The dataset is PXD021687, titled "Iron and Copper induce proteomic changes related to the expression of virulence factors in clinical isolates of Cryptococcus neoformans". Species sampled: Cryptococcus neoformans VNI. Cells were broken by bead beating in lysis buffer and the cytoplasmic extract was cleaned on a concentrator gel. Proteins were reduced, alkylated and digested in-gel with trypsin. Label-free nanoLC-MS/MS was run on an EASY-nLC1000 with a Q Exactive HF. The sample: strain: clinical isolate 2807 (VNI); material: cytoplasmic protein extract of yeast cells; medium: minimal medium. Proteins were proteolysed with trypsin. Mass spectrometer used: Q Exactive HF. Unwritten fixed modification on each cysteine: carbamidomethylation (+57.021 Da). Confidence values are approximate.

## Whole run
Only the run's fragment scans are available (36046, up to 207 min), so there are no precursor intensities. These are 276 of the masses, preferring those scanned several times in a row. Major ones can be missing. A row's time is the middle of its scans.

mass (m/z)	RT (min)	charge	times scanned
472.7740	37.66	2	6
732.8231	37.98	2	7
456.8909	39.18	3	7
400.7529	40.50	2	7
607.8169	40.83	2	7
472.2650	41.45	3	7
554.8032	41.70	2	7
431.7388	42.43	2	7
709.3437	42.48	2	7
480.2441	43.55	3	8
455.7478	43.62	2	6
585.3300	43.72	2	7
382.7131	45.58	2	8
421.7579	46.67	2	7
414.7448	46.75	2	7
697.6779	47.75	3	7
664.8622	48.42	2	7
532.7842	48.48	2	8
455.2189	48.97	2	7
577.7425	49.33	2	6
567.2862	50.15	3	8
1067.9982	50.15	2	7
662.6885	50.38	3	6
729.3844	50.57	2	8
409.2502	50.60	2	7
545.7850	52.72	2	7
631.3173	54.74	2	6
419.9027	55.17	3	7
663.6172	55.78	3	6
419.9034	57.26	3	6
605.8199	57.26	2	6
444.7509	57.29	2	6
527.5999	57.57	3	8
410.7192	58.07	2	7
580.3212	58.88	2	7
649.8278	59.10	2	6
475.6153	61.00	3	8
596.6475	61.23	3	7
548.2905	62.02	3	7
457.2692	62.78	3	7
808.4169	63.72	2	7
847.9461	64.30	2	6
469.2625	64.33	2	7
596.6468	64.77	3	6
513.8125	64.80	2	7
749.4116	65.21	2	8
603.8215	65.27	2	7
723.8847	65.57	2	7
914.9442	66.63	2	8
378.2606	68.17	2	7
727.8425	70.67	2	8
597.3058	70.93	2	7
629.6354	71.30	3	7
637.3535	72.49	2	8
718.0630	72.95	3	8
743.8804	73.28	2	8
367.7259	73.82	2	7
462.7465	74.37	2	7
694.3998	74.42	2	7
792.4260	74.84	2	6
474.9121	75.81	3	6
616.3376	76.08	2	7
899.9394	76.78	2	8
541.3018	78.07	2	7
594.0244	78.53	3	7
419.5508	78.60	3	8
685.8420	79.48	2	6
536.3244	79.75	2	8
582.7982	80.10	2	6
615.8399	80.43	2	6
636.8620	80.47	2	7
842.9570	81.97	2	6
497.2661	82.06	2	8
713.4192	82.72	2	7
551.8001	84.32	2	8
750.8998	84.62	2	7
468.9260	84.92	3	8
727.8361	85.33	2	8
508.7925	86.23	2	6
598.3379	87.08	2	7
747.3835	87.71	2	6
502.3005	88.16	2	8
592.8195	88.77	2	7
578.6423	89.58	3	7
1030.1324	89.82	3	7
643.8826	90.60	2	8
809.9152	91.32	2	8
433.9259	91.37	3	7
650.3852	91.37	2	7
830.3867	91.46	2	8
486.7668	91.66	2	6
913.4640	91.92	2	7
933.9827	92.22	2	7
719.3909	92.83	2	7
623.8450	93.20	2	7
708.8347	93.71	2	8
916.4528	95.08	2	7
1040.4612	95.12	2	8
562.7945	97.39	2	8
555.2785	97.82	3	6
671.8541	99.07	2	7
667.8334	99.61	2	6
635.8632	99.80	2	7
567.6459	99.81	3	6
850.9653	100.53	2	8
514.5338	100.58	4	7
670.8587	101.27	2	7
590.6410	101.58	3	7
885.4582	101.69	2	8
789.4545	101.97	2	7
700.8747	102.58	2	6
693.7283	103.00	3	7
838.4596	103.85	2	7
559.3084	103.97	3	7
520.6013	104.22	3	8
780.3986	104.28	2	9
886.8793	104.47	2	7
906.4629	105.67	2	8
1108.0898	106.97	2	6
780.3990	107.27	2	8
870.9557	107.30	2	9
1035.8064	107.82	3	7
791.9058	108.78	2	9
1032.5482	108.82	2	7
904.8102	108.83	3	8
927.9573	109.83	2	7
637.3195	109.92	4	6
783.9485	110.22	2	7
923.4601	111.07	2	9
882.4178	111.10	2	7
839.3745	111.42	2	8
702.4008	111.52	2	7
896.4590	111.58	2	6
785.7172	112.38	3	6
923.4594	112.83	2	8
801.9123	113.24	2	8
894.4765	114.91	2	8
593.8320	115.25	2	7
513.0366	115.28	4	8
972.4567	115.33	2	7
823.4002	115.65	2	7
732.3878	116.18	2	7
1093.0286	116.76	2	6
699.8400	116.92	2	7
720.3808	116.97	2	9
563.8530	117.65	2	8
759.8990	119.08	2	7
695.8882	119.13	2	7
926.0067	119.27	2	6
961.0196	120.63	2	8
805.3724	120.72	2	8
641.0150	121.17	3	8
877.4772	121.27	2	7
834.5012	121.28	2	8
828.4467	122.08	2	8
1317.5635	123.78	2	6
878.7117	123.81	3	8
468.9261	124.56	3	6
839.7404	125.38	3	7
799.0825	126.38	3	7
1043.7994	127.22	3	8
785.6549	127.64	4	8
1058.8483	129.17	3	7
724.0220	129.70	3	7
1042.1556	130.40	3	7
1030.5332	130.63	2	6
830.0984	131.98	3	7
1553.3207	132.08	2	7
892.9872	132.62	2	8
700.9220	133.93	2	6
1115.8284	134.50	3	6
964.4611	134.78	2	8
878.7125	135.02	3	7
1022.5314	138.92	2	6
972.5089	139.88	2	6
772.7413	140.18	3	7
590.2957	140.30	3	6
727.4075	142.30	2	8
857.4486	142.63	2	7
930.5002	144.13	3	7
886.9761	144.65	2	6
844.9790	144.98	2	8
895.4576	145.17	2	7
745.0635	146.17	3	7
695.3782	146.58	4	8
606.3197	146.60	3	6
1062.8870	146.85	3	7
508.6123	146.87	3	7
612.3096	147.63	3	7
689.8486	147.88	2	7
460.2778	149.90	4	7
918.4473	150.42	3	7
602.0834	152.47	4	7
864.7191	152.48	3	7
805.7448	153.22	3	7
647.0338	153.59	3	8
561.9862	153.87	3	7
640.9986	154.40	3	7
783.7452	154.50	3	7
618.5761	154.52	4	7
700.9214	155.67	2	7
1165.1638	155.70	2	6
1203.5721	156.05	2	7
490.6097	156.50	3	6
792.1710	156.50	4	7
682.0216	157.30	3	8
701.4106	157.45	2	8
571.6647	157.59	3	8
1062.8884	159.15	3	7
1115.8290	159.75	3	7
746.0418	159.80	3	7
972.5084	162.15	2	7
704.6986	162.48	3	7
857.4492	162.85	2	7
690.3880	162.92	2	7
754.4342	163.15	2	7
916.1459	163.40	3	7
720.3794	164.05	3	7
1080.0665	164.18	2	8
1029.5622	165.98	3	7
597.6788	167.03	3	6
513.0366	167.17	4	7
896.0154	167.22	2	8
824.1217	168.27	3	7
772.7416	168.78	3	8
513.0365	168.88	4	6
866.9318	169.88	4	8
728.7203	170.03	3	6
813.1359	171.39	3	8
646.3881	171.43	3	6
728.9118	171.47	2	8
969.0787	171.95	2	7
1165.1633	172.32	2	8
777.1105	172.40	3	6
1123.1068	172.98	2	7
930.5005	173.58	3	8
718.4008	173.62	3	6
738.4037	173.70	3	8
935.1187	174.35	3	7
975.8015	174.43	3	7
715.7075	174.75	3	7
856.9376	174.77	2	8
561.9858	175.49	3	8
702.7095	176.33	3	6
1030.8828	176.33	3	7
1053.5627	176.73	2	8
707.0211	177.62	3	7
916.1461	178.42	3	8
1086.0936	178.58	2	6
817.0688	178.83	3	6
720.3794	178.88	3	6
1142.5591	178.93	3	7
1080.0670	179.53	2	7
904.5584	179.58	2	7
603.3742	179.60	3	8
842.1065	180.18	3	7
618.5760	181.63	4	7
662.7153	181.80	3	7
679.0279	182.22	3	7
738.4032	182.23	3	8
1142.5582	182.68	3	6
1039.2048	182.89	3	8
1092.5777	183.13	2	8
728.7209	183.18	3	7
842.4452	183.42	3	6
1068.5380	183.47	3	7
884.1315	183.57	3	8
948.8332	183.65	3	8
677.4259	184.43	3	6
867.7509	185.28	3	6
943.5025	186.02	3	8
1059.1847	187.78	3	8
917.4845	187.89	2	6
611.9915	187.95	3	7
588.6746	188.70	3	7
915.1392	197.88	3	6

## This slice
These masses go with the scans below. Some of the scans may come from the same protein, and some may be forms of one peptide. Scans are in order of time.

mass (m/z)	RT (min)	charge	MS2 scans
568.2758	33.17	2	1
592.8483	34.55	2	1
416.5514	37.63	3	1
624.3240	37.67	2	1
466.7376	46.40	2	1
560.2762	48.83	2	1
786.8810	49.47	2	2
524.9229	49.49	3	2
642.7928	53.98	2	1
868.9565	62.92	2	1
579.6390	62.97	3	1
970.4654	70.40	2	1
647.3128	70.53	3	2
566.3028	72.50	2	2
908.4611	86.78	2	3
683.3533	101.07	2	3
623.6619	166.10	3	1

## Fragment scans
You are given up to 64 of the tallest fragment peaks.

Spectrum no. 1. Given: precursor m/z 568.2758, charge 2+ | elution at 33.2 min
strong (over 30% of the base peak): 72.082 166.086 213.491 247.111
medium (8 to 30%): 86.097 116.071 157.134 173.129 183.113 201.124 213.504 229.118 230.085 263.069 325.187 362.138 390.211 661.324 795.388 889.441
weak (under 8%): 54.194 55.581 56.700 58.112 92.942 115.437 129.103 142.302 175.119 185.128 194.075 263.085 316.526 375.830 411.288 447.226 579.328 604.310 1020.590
Annotated peaks:
- 247.111: b2
- 72.082: V immonium
- 362.138: b3
- 661.324: y6
- 86.097: L/I immonium
- 889.441: y8
- 183.113: b2-CH4SO
- 175.119: y1
- 604.310: y5
Potential peptides:
#1 VM[+15.9949]DLGSNVER (99%)
Protein: 6-phosphogluconate dehydrogenase NADP-binding domain-containing protein (CNAG_01492, J9VTW1)

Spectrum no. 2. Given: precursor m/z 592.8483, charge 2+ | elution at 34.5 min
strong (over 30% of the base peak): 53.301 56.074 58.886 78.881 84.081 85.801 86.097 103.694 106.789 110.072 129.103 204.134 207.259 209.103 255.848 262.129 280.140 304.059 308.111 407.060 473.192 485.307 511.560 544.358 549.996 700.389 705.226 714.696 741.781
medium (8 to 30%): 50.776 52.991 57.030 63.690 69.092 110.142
Annotated peaks:
- 209.103: b2
- 204.134: y2
- 485.307: y5
- 280.140: b3
- 110.072: H immonium
- 262.129: b3-H2O
- 84.081: K-NH3 immonium
- 700.389: b7
- 129.103: y1-H2O
- 86.097: L/I immonium
Potential peptides:
#1 HAAHALVPAIGK (90%)
Protein: 6-phosphogluconate dehydrogenase NADP-binding domain-containing protein (CNAG_01492, J9VTW1)

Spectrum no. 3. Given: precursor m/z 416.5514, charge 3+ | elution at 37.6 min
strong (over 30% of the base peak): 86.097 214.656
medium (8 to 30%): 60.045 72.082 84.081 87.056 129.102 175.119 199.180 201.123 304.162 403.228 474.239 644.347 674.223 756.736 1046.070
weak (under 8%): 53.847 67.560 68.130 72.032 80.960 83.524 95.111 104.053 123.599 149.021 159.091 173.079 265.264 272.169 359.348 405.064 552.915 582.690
Annotated peaks:
- 86.097: L/I immonium
- 72.082: V immonium
- 474.239: b4
- 84.081: K-NH3 immonium
- 304.162: y2
- 60.045: S immonium
- 403.228: y3
- 175.119: y1
- 644.347: b6
- 87.056: N immonium
- 104.053: M immonium
Potential peptides:
#1 KVMDLGSNVER (99%)
Protein: 6-phosphogluconate dehydrogenase NADP-binding domain-containing protein (CNAG_01492, J9VTW1)

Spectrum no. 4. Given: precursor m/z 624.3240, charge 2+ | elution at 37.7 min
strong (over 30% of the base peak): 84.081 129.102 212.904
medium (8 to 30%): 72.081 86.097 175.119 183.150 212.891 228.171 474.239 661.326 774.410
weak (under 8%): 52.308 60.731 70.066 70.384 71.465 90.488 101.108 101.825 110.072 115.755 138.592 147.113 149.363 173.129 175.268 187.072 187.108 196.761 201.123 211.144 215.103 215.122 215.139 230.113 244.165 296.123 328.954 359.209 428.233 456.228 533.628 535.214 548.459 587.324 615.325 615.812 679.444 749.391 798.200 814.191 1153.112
Compared with scan 1, this peptide measures about 112.10 Da heavier. Recurring here: that scan's y1 and y6. Moved by the same mass: scan 1's b2 to 359.209 (b3 here), b3 to 474.239 (b4 here).
Annotated peaks:
- 84.081: K-NH3 immonium
- 228.171: b2
- 661.326: y6
- 474.239: b4
- 774.410: y7
- 72.081: V immonium
- 86.097: L/I immonium
- 175.119: y1
- 587.324: b5
- 101.108: a1
- 615.325: prec-H2O 2+
- 359.209: b3
- 211.144: b2-NH3
- 615.812: prec-NH3 2+
- 456.228: b4-H2O
Potential peptides:
#1 KVMDLGSNVER (99%)
Protein: 6-phosphogluconate dehydrogenase NADP-binding domain-containing protein (CNAG_01492, J9VTW1)

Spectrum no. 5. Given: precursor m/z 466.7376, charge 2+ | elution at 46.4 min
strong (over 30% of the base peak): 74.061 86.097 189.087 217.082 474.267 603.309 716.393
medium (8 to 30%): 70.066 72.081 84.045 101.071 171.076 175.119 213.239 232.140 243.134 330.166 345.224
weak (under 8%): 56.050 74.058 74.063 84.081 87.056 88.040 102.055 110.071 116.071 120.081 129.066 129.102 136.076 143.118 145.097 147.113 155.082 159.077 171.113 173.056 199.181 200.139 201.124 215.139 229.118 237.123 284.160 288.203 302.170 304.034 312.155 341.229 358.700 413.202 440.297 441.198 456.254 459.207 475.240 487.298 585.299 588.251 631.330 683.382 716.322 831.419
Annotated peaks:
- 86.097: L/I immonium
- 217.082: b2
- 603.309: y5
- 474.267: y4
- 716.393: y6
- 189.087: a2
- 74.061: a1
- 345.224: y3
- 232.140: y2
- 330.166: b3
- 243.134: int(LE)
- 175.119: y1
- 84.045: E-H2O immonium
- 215.139: int(LE-CO)
- 201.124: int(DL-CO)
- 358.700: y6 2+
- 312.155: b3-H2O
- 143.118: int(IG-CO)
- 585.299: y5-H2O
- 831.419: y7
- 441.198: b4-H2O
- 459.207: b4
- 229.118: int(DL)
- 88.040: D immonium
- 171.113: int(IG)
- 456.254: y4-H2O
- 588.251: b5
- 102.055: E immonium
- 302.170: a3
Potential peptides:
#1 TDLEEIGR (99%)
Protein: 6-phosphogluconate dehydrogenase NADP-binding domain-containing protein (CNAG_01492, J9VTW1)
Likely co-fragmented peptide: RIAVQDPENVVR, charge 3, m/z 465.93; its peaks: b3 341.229, b4 440.297, y4 487.298, b6 683.382

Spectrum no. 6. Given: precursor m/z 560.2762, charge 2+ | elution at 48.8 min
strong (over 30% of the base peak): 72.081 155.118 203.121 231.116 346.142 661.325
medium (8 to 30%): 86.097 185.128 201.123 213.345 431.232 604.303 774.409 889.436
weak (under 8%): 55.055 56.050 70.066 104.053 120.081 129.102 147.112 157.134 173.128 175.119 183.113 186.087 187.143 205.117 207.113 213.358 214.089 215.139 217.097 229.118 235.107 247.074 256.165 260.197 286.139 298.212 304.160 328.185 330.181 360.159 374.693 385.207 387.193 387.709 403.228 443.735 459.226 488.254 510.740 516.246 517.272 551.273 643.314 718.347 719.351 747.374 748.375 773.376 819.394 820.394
Against scan 1, the neutral mass is about 16.00 Da lighter. Recurring here: scan 1's y1, y5, y6 and y8. Shifted by that mass: scan 1's b2 to 231.116, b3 to 346.142.
Annotated peaks:
- 203.121: a2
- 346.142: b3
- 72.081: V immonium
- 661.325: y6
- 231.116: b2
- 86.097: L/I immonium
- 889.436: y8
- 774.409: y7
- 604.303: y5
- 431.232: a4
- 201.123: int(DL-CO)
- 175.119: y1
- 247.074: int(MD)
- 104.053: M immonium
- 517.272: y4
- 360.159: int(MDL)
- 459.226: b4
- 304.160: y2
- 229.118: int(DL)
- 403.228: y3
- 510.740: y9 2+
- 387.709: y7 2+
- 488.254: a5
- 516.246: b5
- 286.139: int(DLG)
- 643.314: y6-H2O
- 551.273: prec-H2O 2+
Potential peptides:
#1 VMDLGSNVER (99%)
Protein: 6-phosphogluconate dehydrogenase NADP-binding domain-containing protein (CNAG_01492, J9VTW1)

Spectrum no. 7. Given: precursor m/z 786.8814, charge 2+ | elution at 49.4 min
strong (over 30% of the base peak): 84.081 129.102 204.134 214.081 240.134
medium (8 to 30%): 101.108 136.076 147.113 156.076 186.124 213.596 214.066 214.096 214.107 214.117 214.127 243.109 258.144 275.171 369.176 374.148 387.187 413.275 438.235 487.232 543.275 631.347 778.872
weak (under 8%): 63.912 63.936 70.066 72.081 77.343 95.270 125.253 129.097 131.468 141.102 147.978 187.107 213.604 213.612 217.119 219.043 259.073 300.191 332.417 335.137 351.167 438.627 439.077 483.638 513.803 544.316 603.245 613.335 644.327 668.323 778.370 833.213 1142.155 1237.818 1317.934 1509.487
Annotated peaks:
- 129.102: y1-H2O
- 204.134: y2
- 84.081: K-NH3 immonium
- 240.134: b2-H2O
- 275.171: y3
- 438.235: y4
- 543.275: b5
- 387.187: b3
- 258.144: b2
- 136.076: Y immonium
- 147.113: y1
- 369.176: b3-H2O
- 186.124: y2-H2O
- 101.108: a1
- 778.872: prec-NH3 2+ M+1
- 778.370: prec-NH3 2+
- 72.081: V immonium
- 668.323: y6
- 644.327: b6
- 187.107: y2-NH3
Potential peptides:
#1 KEEGVTNFTEYAGK (99%)
Protein: 6-phosphogluconate dehydrogenase NADP-binding domain-containing protein (CNAG_01492, J9VTW1)

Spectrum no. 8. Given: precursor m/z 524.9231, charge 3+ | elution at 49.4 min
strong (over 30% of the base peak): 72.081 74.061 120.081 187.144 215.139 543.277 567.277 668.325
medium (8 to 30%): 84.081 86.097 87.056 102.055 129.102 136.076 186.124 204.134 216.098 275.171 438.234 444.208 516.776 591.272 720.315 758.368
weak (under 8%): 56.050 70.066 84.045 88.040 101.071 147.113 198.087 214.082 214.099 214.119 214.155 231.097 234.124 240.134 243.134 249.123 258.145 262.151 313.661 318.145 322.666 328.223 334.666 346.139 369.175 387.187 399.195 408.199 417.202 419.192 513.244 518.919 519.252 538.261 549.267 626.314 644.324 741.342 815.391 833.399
The same neutral mass as scan 7, at another charge and at about the same time. The peaks in common include that scan's b3, b5, b6, y1, y2, y3, y4 and y6.
Annotated peaks:
- 120.081: F immonium
- 74.061: y1 2+
- 567.277: y5
- 668.325: y6
- 72.081: V immonium
- 543.277: b5
- 129.102: y1-H2O
- 438.234: y4
- 87.056: N immonium
- 204.134: y2
- 84.081: K-NH3 immonium
- 275.171: y3
- 186.124: y2-H2O
- 758.368: b7
- 136.076: Y immonium
- 216.098: int(TN)
- 444.208: b4
- 102.055: E immonium
- 147.113: y1
- 258.145: b2
- 549.267: y5-H2O
- 644.324: b6
- 519.252: prec-NH3 3+
- 240.134: b2-H2O
- 626.314: b6-H2O
- 198.087: int(TN-H2O)
- 408.199: y7 2+
- 815.391: y7
- 334.666: y6 2+
- 387.187: b3
- 313.661: b6-H2O 2+
- 518.919: prec-H2O 3+
- 322.666: b6 2+
- 231.097: int(TE)
- 84.045: E-H2O immonium
- 399.195: y7-H2O 2+
- 249.123: int(FT)
- 369.175: b3-H2O
- 741.342: b7-NH3
Potential peptides:
#1 KEEGVTNFTEYAGK (99%)
Protein: 6-phosphogluconate dehydrogenase NADP-binding domain-containing protein (CNAG_01492, J9VTW1)

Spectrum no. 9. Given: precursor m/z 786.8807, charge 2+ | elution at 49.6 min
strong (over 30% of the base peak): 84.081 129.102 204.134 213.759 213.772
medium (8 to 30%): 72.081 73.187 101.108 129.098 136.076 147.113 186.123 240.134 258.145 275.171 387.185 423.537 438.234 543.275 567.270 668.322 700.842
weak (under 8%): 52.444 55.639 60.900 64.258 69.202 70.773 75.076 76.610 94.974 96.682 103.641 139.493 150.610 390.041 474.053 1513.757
The same neutral mass as scan 8, at another charge and at about the same time. Recurring here: scan 8's b3, b5, y1, y2, y3, y4, y5 and y6.
Annotated peaks:
- 129.102: y1-H2O
- 84.081: K-NH3 immonium
- 204.134: y2
- 240.134: b2-H2O
- 275.171: y3
- 438.234: y4
- 387.185: b3
- 258.145: b2
- 543.275: b5
- 101.108: a1
- 147.113: y1
- 186.123: y2-H2O
- 567.270: y5
- 72.081: V immonium
- 668.322: y6
- 136.076: Y immonium
Potential peptides:
#1 KEEGVTNFTEYAGK (99%)
Protein: 6-phosphogluconate dehydrogenase NADP-binding domain-containing protein (CNAG_01492, J9VTW1)

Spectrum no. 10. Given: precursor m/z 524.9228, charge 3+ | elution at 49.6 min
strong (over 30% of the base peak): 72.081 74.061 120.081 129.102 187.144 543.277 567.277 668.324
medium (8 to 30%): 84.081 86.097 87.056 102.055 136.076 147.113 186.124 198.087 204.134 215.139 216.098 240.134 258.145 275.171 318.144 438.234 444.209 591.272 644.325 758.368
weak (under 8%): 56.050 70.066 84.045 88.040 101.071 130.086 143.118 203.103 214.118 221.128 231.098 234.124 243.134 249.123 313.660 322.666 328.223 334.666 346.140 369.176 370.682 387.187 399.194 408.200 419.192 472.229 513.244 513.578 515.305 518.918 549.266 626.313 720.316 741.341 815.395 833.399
The same neutral mass as scan 9, in a different charge state and at about the same time. Shared peaks include that scan's b3, b5, y1, y2, y3, y4, y5 and y6.
Annotated peaks:
- 120.081: F immonium
- 567.277: y5
- 74.061: y1 2+
- 668.324: y6
- 543.277: b5
- 72.081: V immonium
- 129.102: y1-H2O
- 438.234: y4
- 87.056: N immonium
- 204.134: y2
- 84.081: K-NH3 immonium
- 275.171: y3
- 216.098: int(TN)
- 758.368: b7
- 240.134: b2-H2O
- 136.076: Y immonium
- 102.055: E immonium
- 258.145: b2
- 444.209: b4
- 644.325: b6
- 186.124: y2-H2O
- 147.113: y1
- 198.087: int(TN-H2O)
- 518.918: prec-H2O 3+
- 549.266: y5-H2O
- 408.200: y7 2+
- 626.313: b6-H2O
- 815.395: y7
- 231.098: int(TE)
- 387.187: b3
- 84.045: E-H2O immonium
- 313.660: b6-H2O 2+
- 370.682: b7-H2O 2+
- 334.666: y6 2+
- 741.341: b7-NH3
- 221.128: int(FT-CO)
- 203.103: int(TE-CO)
- 249.123: int(FT)
- 322.666: b6 2+
- 369.176: b3-H2O
- 399.194: y7-H2O 2+
- 130.086: y1-NH3
Potential peptides:
#1 KEEGVTNFTEYAGK (99%)
Protein: 6-phosphogluconate dehydrogenase NADP-binding domain-containing protein (CNAG_01492, J9VTW1)

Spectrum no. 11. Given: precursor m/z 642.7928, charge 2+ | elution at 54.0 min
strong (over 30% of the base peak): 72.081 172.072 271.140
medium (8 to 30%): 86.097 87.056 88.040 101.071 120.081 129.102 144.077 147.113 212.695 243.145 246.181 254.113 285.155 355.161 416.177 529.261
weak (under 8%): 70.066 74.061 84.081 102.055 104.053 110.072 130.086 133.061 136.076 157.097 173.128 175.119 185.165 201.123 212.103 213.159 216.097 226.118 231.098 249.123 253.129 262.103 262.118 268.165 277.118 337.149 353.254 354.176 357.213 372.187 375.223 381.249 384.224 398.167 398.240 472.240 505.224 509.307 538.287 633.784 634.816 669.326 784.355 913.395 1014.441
Annotated peaks:
- 271.140: b3
- 72.081: V immonium
- 172.072: b2
- 147.113: y1
- 88.040: D immonium
- 243.145: a3
- 129.102: y1-H2O
- 254.113: b3-NH3
- 246.181: y2
- 87.056: a1
- 144.077: a2
- 355.161: b4-NH3
- 372.187: b4
- 784.355: y6
- 136.076: Y immonium
- 1014.441: y8
- 253.129: b3-H2O
- 669.326: y5
- 157.097: int(GV)
- 201.123: int(VT)
- 375.223: y3
- 130.086: y1-NH3
- 231.098: int(TE)
- 74.061: T immonium
- 633.784: prec-H2O 2+
- 357.213: y3-H2O
- 538.287: y4
- 84.081: K-NH3 immonium
- 104.053: M immonium
- 913.395: y7
- 354.176: b4-H2O
- 102.055: E immonium
- 173.128: int(VT-CO)
Potential peptides:
#1 NGVTEDMYEVK (99%)
Protein: 6-phosphogluconate dehydrogenase NADP-binding domain-containing protein (CNAG_01492, J9VTW1)

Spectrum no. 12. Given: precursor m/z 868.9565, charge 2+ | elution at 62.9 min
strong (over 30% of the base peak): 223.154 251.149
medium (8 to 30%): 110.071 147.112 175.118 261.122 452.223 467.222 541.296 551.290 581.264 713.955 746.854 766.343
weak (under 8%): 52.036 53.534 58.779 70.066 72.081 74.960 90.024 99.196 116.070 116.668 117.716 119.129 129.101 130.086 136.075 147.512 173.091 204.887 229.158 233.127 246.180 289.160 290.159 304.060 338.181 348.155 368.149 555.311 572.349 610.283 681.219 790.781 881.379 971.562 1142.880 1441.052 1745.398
Annotated peaks:
- 251.149: b2
- 223.154: a2
- 766.343: b7
- 110.071: H immonium
- 452.223: y3
- 175.118: y1
- 551.290: y4
- 467.222: b4
- 581.264: b5
- 338.181: b3
- 72.081: V immonium
- 136.075: Y immonium
- 289.160: y2
- 971.562: y8
- 70.066: P immonium
Potential peptides:
#1 HLSENGQPPLLVYNR (99%)
Protein: 6-phosphogluconate dehydrogenase NADP-binding domain-containing protein (CNAG_01492, J9VTW1)

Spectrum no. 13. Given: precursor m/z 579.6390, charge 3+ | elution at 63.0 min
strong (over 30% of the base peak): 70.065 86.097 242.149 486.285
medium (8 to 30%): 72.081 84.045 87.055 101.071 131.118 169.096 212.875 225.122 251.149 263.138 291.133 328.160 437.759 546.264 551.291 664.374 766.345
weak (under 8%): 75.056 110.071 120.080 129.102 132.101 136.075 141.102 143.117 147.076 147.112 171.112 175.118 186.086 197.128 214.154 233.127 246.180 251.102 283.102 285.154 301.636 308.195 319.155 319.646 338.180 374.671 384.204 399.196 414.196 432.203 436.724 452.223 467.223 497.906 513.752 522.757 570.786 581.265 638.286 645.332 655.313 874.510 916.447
Same neutral mass as scan 12, at another charge and at about the same time. The peaks in common include that scan's b2, b3, b4, b5, b7, y1, y3 and y4.
Annotated peaks:
- 486.285: y8 2+
- 86.097: L/I immonium
- 70.065: P immonium
- 72.081: V immonium
- 766.345: b7
- 84.045: E-H2O immonium
- 101.071: Q immonium
- 291.133: b5 2+
- 251.149: b2
- 551.291: y4
- 437.759: y7 2+
- 263.138: int(VY)
- 87.055: N immonium
- 664.374: y5
- 319.646: b6 2+
- 638.286: b6
- 452.223: y3
- 374.671: b7-H2O 2+
- 467.223: b4
- 581.265: b5
- 136.075: Y immonium
- 110.071: H immonium
- 186.086: int(GQ)
- 175.118: y1
- 874.510: y7
- 308.195: int(PPL)
- 432.203: b8 2+
- 338.180: b3
Potential peptides:
#1 HLSENGQPPLLVYNR (99%)
Protein: 6-phosphogluconate dehydrogenase NADP-binding domain-containing protein (CNAG_01492, J9VTW1)

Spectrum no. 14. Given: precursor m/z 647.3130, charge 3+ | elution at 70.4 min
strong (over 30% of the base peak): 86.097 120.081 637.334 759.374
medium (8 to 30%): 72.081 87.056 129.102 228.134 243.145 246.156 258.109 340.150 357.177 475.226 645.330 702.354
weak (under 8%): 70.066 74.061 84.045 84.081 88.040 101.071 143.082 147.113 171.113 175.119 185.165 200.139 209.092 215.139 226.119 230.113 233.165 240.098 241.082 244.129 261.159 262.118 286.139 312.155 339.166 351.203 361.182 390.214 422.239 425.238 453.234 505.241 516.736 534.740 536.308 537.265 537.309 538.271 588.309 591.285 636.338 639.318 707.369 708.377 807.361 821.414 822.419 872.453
Annotated peaks:
- 86.097: L/I immonium
- 120.081: F immonium
- 759.374: y8
- 246.156: y2
- 475.226: y4
- 702.354: y7
- 87.056: a1
- 228.134: int(NL)
- 645.330: y6
- 243.145: b2
- 200.139: int(NL-CO)
- 591.285: b11 2+
- 226.119: b2-NH3
- 262.118: int(FN)
- 88.040: D immonium
- 171.113: int(LG)
- 807.361: b8
- 588.309: y5
- 505.241: b4
- 361.182: y3
- 84.081: K-NH3 immonium
- 175.119: y1
- 534.740: b10 2+
- 74.061: T immonium
- 390.214: b3
- 872.453: y9
Potential peptides:
#1 NKFDSTGGFNLGGGINDAR (99%)
Protein: 6-phosphogluconate dehydrogenase NADP-binding domain-containing protein (CNAG_01492, J9VTW1)
Likely co-fragmented peptide: QEVINAVDAGFK, charge 2, m/z 645.84; its peaks: y1 147.113, b2 258.109, y3 351.203, b3 357.177, y4 422.239, y5 537.265, y6 636.338, y7 707.369, y8 821.414

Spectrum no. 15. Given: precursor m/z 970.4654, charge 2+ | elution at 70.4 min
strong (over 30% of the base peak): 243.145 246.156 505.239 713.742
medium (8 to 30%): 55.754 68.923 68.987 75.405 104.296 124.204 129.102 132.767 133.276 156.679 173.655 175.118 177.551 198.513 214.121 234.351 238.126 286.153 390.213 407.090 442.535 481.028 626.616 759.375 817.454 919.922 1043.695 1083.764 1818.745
The same neutral mass as scan 14, in a different charge state and at about the same time. Recurring here: that scan's b2, b3, b4, y1, y2 and y8.
Annotated peaks:
- 246.156: y2
- 505.239: b4
- 243.145: b2
- 759.375: y8
- 390.213: b3
- 175.118: y1
Potential peptides:
#1 NKFDSTGGFNLGGGINDAR (90%)
Protein: 6-phosphogluconate dehydrogenase NADP-binding domain-containing protein (CNAG_01492, J9VTW1)

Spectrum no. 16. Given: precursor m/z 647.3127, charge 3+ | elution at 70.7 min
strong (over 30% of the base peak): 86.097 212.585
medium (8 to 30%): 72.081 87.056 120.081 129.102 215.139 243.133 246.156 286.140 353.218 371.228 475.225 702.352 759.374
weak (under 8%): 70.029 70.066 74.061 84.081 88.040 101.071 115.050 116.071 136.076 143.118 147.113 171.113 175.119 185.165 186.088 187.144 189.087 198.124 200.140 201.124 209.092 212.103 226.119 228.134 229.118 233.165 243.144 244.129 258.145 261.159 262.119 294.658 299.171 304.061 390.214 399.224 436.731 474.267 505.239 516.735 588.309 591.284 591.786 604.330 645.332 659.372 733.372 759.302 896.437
Same neutral mass as scan 15, in a different charge state and at about the same time. The peaks in common include scan 15's b2, b3, b4, y1, y2 and y8.
Annotated peaks:
- 86.097: L/I immonium
- 759.374: y8
- 120.081: F immonium
- 475.225: y4
- 246.156: y2
- 702.352: y7
- 87.056: a1
- 645.332: y6
- 200.140: int(NL-CO)
- 226.119: b2-NH3
- 175.119: y1
- 243.144: b2
- 228.134: int(NL)
- 88.040: D immonium
- 262.119: int(FN)
- 591.786: b11 2+ M+1
- 591.284: b11 2+
- 84.081: K-NH3 immonium
- 505.239: b4
- 588.309: y5
- 74.061: T immonium
- 143.118: int(LG-CO)
- 171.113: int(LG)
- 390.214: b3
- 189.087: int(ST)
- 115.050: int(GG)
- 294.658: y5 2+
- 436.731: y9 2+
Potential peptides:
#1 NKFDSTGGFNLGGGINDAR (99%)
Protein: 6-phosphogluconate dehydrogenase NADP-binding domain-containing protein (CNAG_01492, J9VTW1)

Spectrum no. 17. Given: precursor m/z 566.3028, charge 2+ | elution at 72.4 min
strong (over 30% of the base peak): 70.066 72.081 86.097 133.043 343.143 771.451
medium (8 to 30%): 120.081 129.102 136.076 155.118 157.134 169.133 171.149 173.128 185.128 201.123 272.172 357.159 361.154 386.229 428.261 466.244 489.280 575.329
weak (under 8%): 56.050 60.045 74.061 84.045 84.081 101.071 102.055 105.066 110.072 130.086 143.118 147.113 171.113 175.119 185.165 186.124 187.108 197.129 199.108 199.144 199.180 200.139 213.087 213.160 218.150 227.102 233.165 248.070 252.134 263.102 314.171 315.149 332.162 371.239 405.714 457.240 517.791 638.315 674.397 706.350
Annotated peaks:
- 86.097: L/I immonium
- 133.043: C(cam) immonium
- 343.143: b3-H2O
- 70.066: P immonium
- 771.451: y7
- 72.081: V immonium
- 466.244: y8 2+
- 120.081: F immonium
- 575.329: y5
- 428.261: y4
- 272.172: y2
- 201.123: b2
- 386.229: y7 2+
- 173.128: a2
- 169.133: int(PV-CO)
- 357.159: int(CPV)
- 361.154: b3
- 248.070: int(SC)
- 674.397: y6
- 197.129: int(PV)
- 175.119: y1
- 60.045: S immonium
- 371.239: y3
Potential peptides:
#1 LSCPVFGVPR (99%)
Protein: 6-phosphogluconate dehydrogenase NADP-binding domain-containing protein (CNAG_01492, J9VTW1)

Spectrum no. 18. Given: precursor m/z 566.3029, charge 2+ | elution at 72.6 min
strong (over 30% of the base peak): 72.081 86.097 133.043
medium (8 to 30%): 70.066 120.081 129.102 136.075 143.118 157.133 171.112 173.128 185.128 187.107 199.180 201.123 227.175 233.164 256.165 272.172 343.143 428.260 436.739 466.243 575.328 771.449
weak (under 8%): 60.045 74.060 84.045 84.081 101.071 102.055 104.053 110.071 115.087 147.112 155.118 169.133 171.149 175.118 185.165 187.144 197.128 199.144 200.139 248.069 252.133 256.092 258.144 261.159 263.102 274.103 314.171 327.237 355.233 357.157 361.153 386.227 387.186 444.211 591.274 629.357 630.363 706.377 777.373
Same precursor as scan 17 and at about the same time. Recurring here: that scan's b3, y1, y2, y4, y5, y7, y7 2+ and y8 2+.
Annotated peaks:
- 86.097: L/I immonium
- 72.081: V immonium
- 133.043: C(cam) immonium
- 343.143: b3-H2O
- 70.066: P immonium
- 771.449: y7
- 120.081: F immonium
- 466.243: y8 2+
- 201.123: b2
- 575.328: y5
- 428.260: y4
- 173.128: a2
- 272.172: y2
- 175.118: y1
- 386.227: y7 2+
- 361.153: b3
- 248.069: int(SC)
- 169.133: int(PV-CO)
- 357.157: int(CPV)
- 197.128: int(PV)
- 60.045: S immonium
Potential peptides:
#1 LSCPVFGVPR (99%)
Protein: 6-phosphogluconate dehydrogenase NADP-binding domain-containing protein (CNAG_01492, J9VTW1)

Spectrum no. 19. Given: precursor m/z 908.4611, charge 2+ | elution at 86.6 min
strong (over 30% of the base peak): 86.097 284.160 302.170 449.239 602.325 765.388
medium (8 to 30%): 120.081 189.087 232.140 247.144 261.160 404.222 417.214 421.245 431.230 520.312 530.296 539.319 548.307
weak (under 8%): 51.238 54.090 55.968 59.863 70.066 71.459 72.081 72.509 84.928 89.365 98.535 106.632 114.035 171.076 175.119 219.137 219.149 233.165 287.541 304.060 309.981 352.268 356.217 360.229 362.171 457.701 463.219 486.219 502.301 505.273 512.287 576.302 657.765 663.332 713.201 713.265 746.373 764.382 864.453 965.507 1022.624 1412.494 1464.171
Annotated peaks:
- 602.325: y6
- 284.160: b3-H2O
- 765.388: y7
- 86.097: L/I immonium
- 449.239: b4
- 302.170: b3
- 530.296: b5-H2O
- 232.140: y2
- 548.307: b5
- 421.245: a4
- 261.160: int(IF)
- 520.312: a5
- 247.144: int(FV)
- 404.222: y4
- 431.230: b4-H2O
- 189.087: b2
- 120.081: F immonium
- 362.171: int(FVD)
- 360.229: int(IFV)
- 219.149: int(FV-CO)
- 864.453: y8
- 764.382: b7
- 463.219: int(FVDT)
- 175.119: y1
- 746.373: b7-H2O
- 233.165: int(IF-CO)
- 505.273: y5
- 663.332: b6
- 70.066: P immonium
- 72.081: V immonium
- 965.507: y9
- 171.076: b2-H2O
Potential peptides:
#1 STIFVDTSTVYPTTAGR (99%)
Protein: 6-phosphogluconate dehydrogenase NADP-binding domain-containing protein (CNAG_01492, J9VTW1)

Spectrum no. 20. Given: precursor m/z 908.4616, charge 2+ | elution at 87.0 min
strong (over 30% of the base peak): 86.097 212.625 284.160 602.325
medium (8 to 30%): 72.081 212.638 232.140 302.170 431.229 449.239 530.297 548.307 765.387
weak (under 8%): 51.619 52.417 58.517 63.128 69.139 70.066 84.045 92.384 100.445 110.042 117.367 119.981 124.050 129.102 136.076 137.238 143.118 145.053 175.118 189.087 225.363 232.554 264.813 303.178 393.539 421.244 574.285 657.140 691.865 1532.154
Same precursor as scan 19 and at about the same time. Shared peaks include that scan's b2, b3, b4, b5, y1, y2, y6 and y7.
Annotated peaks:
- 602.325: y6
- 284.160: b3-H2O
- 86.097: L/I immonium
- 765.387: y7
- 302.170: b3
- 449.239: b4
- 72.081: V immonium
- 548.307: b5
- 530.297: b5-H2O
- 232.140: y2
- 431.229: b4-H2O
- 421.244: a4
- 70.066: P immonium
- 303.178: y3
- 175.118: y1
- 189.087: b2
- 136.076: Y immonium
Potential peptides:
#1 STIFVDTSTVYPTTAGR (99%)
Protein: 6-phosphogluconate dehydrogenase NADP-binding domain-containing protein (CNAG_01492, J9VTW1)

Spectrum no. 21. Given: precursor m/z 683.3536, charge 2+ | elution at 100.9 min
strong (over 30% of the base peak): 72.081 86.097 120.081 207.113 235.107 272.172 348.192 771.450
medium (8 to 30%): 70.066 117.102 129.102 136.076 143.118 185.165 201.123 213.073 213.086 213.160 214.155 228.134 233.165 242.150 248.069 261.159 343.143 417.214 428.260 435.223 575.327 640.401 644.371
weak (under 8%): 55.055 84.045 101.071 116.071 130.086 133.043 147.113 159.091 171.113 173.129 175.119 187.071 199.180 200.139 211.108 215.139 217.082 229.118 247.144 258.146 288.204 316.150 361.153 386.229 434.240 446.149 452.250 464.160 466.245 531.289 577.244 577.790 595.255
Compared with scan 18, the neutral mass is about 234.10 Da heavier. The peaks in common include scan 18's y1, y2, y4, y5, y7, y7 2+ and y8 2+. Moved by the same mass: that scan's b2 to 435.223 (b4 here), b3 to 595.255 (b5 here).
Annotated peaks:
- 86.097: L/I immonium
- 235.107: b2
- 72.081: V immonium
- 207.113: a2
- 771.450: y7
- 272.172: y2
- 120.081: F immonium
- 348.192: b3
- 428.260: y4
- 70.066: P immonium
- 201.123: int(LS)
- 435.223: b4
- 575.327: y5
- 233.165: int(FL-CO)
- 343.143: int(LSC-H2O)
- 248.069: int(SC)
- 417.214: b4-H2O
- 261.159: int(FL)
- 133.043: C(cam) immonium
- 173.129: int(LS-CO)
- 175.119: y1
- 361.153: int(LSC)
- 466.245: y8 2+
- 595.255: b5
- 577.244: b5-H2O
- 386.229: y7 2+
- 247.144: int(VF)
Potential peptides:
#1 SFLSCPVFGVPR (99%)
Protein: 6-phosphogluconate dehydrogenase NADP-binding domain-containing protein (CNAG_01492, J9VTW1)

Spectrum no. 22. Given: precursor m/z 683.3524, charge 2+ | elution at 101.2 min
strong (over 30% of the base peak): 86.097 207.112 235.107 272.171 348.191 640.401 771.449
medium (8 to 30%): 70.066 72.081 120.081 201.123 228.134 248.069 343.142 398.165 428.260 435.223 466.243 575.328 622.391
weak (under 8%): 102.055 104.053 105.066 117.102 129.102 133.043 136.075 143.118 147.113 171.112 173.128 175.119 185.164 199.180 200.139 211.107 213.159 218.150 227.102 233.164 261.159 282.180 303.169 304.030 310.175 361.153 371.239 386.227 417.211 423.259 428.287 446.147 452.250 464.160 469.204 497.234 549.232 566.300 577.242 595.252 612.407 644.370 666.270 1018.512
The same precursor as scan 21 and at about the same time. Shared peaks include that scan's b5, y1, y2, y4, y5, y7, y7 2+ and y8 2+.
Annotated peaks:
- 235.107: b2
- 86.097: L/I immonium
- 207.112: a2
- 771.449: y7
- 272.171: y2
- 348.191: b3
- 72.081: V immonium
- 120.081: F immonium
- 428.260: y4
- 575.328: y5
- 435.223: b4
- 343.142: int(LSC-H2O)
- 201.123: int(LS)
- 70.066: P immonium
- 248.069: int(SC)
- 466.243: y8 2+
- 233.164: int(FL-CO)
- 133.043: C(cam) immonium
- 417.211: b4-H2O
- 577.242: b5-H2O
- 261.159: int(FL)
- 175.119: y1
- 595.252: b5
- 361.153: int(LSC)
- 173.128: int(LS-CO)
- 371.239: y3
- 1018.512: y9
- 386.227: y7 2+
- 566.300: y10 2+
Potential peptides:
#1 SFLSCPVFGVPR (99%)
Protein: 6-phosphogluconate dehydrogenase NADP-binding domain-containing protein (CNAG_01492, J9VTW1)

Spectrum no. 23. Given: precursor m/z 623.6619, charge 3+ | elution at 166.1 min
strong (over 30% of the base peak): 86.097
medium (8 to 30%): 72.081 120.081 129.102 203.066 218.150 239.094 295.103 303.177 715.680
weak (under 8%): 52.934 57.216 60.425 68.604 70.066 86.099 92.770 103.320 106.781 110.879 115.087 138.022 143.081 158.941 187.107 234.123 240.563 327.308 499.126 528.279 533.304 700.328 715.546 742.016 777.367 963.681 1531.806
Annotated peaks:
- 86.097: L/I immonium
- 218.150: y2
- 120.081: F immonium
- 129.102: y1-H2O
- 115.087: a2
- 143.081: b2
- 700.328: y6
- 528.279: y4
Potential peptides:
#1 AAETADLILAISGDYFAK (60%)
Protein: 6-phosphogluconate dehydrogenase NADP-binding domain-containing protein (CNAG_01492, J9VTW1), if the peptide is right

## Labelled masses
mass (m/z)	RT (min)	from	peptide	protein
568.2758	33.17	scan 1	VM[+15.9949]DLGSNVER	6-phosphogluconate dehydrogenase NADP-binding domain-containing protein (J9VTW1)
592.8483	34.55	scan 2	HAAHALVPAIGK	6-phosphogluconate dehydrogenase NADP-binding domain-containing protein (J9VTW1)
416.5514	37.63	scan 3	KVMDLGSNVER	6-phosphogluconate dehydrogenase NADP-binding domain-containing protein (J9VTW1)
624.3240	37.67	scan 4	KVMDLGSNVER	6-phosphogluconate dehydrogenase NADP-binding domain-containing protein (J9VTW1)
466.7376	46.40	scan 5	TDLEEIGR	6-phosphogluconate dehydrogenase NADP-binding domain-containing protein (J9VTW1)
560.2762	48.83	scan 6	VMDLGSNVER	6-phosphogluconate dehydrogenase NADP-binding domain-containing protein (J9VTW1)
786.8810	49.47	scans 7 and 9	KEEGVTNFTEYAGK	6-phosphogluconate dehydrogenase NADP-binding domain-containing protein (J9VTW1)
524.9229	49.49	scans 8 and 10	KEEGVTNFTEYAGK	6-phosphogluconate dehydrogenase NADP-binding domain-containing protein (J9VTW1)
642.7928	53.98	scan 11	NGVTEDMYEVK	6-phosphogluconate dehydrogenase NADP-binding domain-containing protein (J9VTW1)
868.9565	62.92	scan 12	HLSENGQPPLLVYNR	6-phosphogluconate dehydrogenase NADP-binding domain-containing protein (J9VTW1)
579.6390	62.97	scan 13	HLSENGQPPLLVYNR	6-phosphogluconate dehydrogenase NADP-binding domain-containing protein (J9VTW1)
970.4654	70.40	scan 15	NKFDSTGGFNLGGGINDAR	6-phosphogluconate dehydrogenase NADP-binding domain-containing protein (J9VTW1)
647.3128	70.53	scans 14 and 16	NKFDSTGGFNLGGGINDAR	6-phosphogluconate dehydrogenase NADP-binding domain-containing protein (J9VTW1)
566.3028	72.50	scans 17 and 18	LSCPVFGVPR	6-phosphogluconate dehydrogenase NADP-binding domain-containing protein (J9VTW1)
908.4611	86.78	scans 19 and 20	STIFVDTSTVYPTTAGR	6-phosphogluconate dehydrogenase NADP-binding domain-containing protein (J9VTW1)
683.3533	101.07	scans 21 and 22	SFLSCPVFGVPR	6-phosphogluconate dehydrogenase NADP-binding domain-containing protein (J9VTW1)
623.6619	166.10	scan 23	AAETADLILAISGDYFAK (uncertain)	6-phosphogluconate dehydrogenase NADP-binding domain-containing protein (J9VTW1), if the peptide is right

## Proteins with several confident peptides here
- Scans 1, 2, 3, 4, 5, 6, 7, 8, 9, 10, 11, 12, 13, 14, 15, 16, 17, 18, 19, 20, 21 and 22: 11 peptides of 6-phosphogluconate dehydrogenase NADP-binding domain-containing protein (CNAG_01492, J9VTW1). These scans cover residues 73-120, 164-180, 192-203, 223-245 and 304-322 of its 385 residues. Scan 23 may belong here too.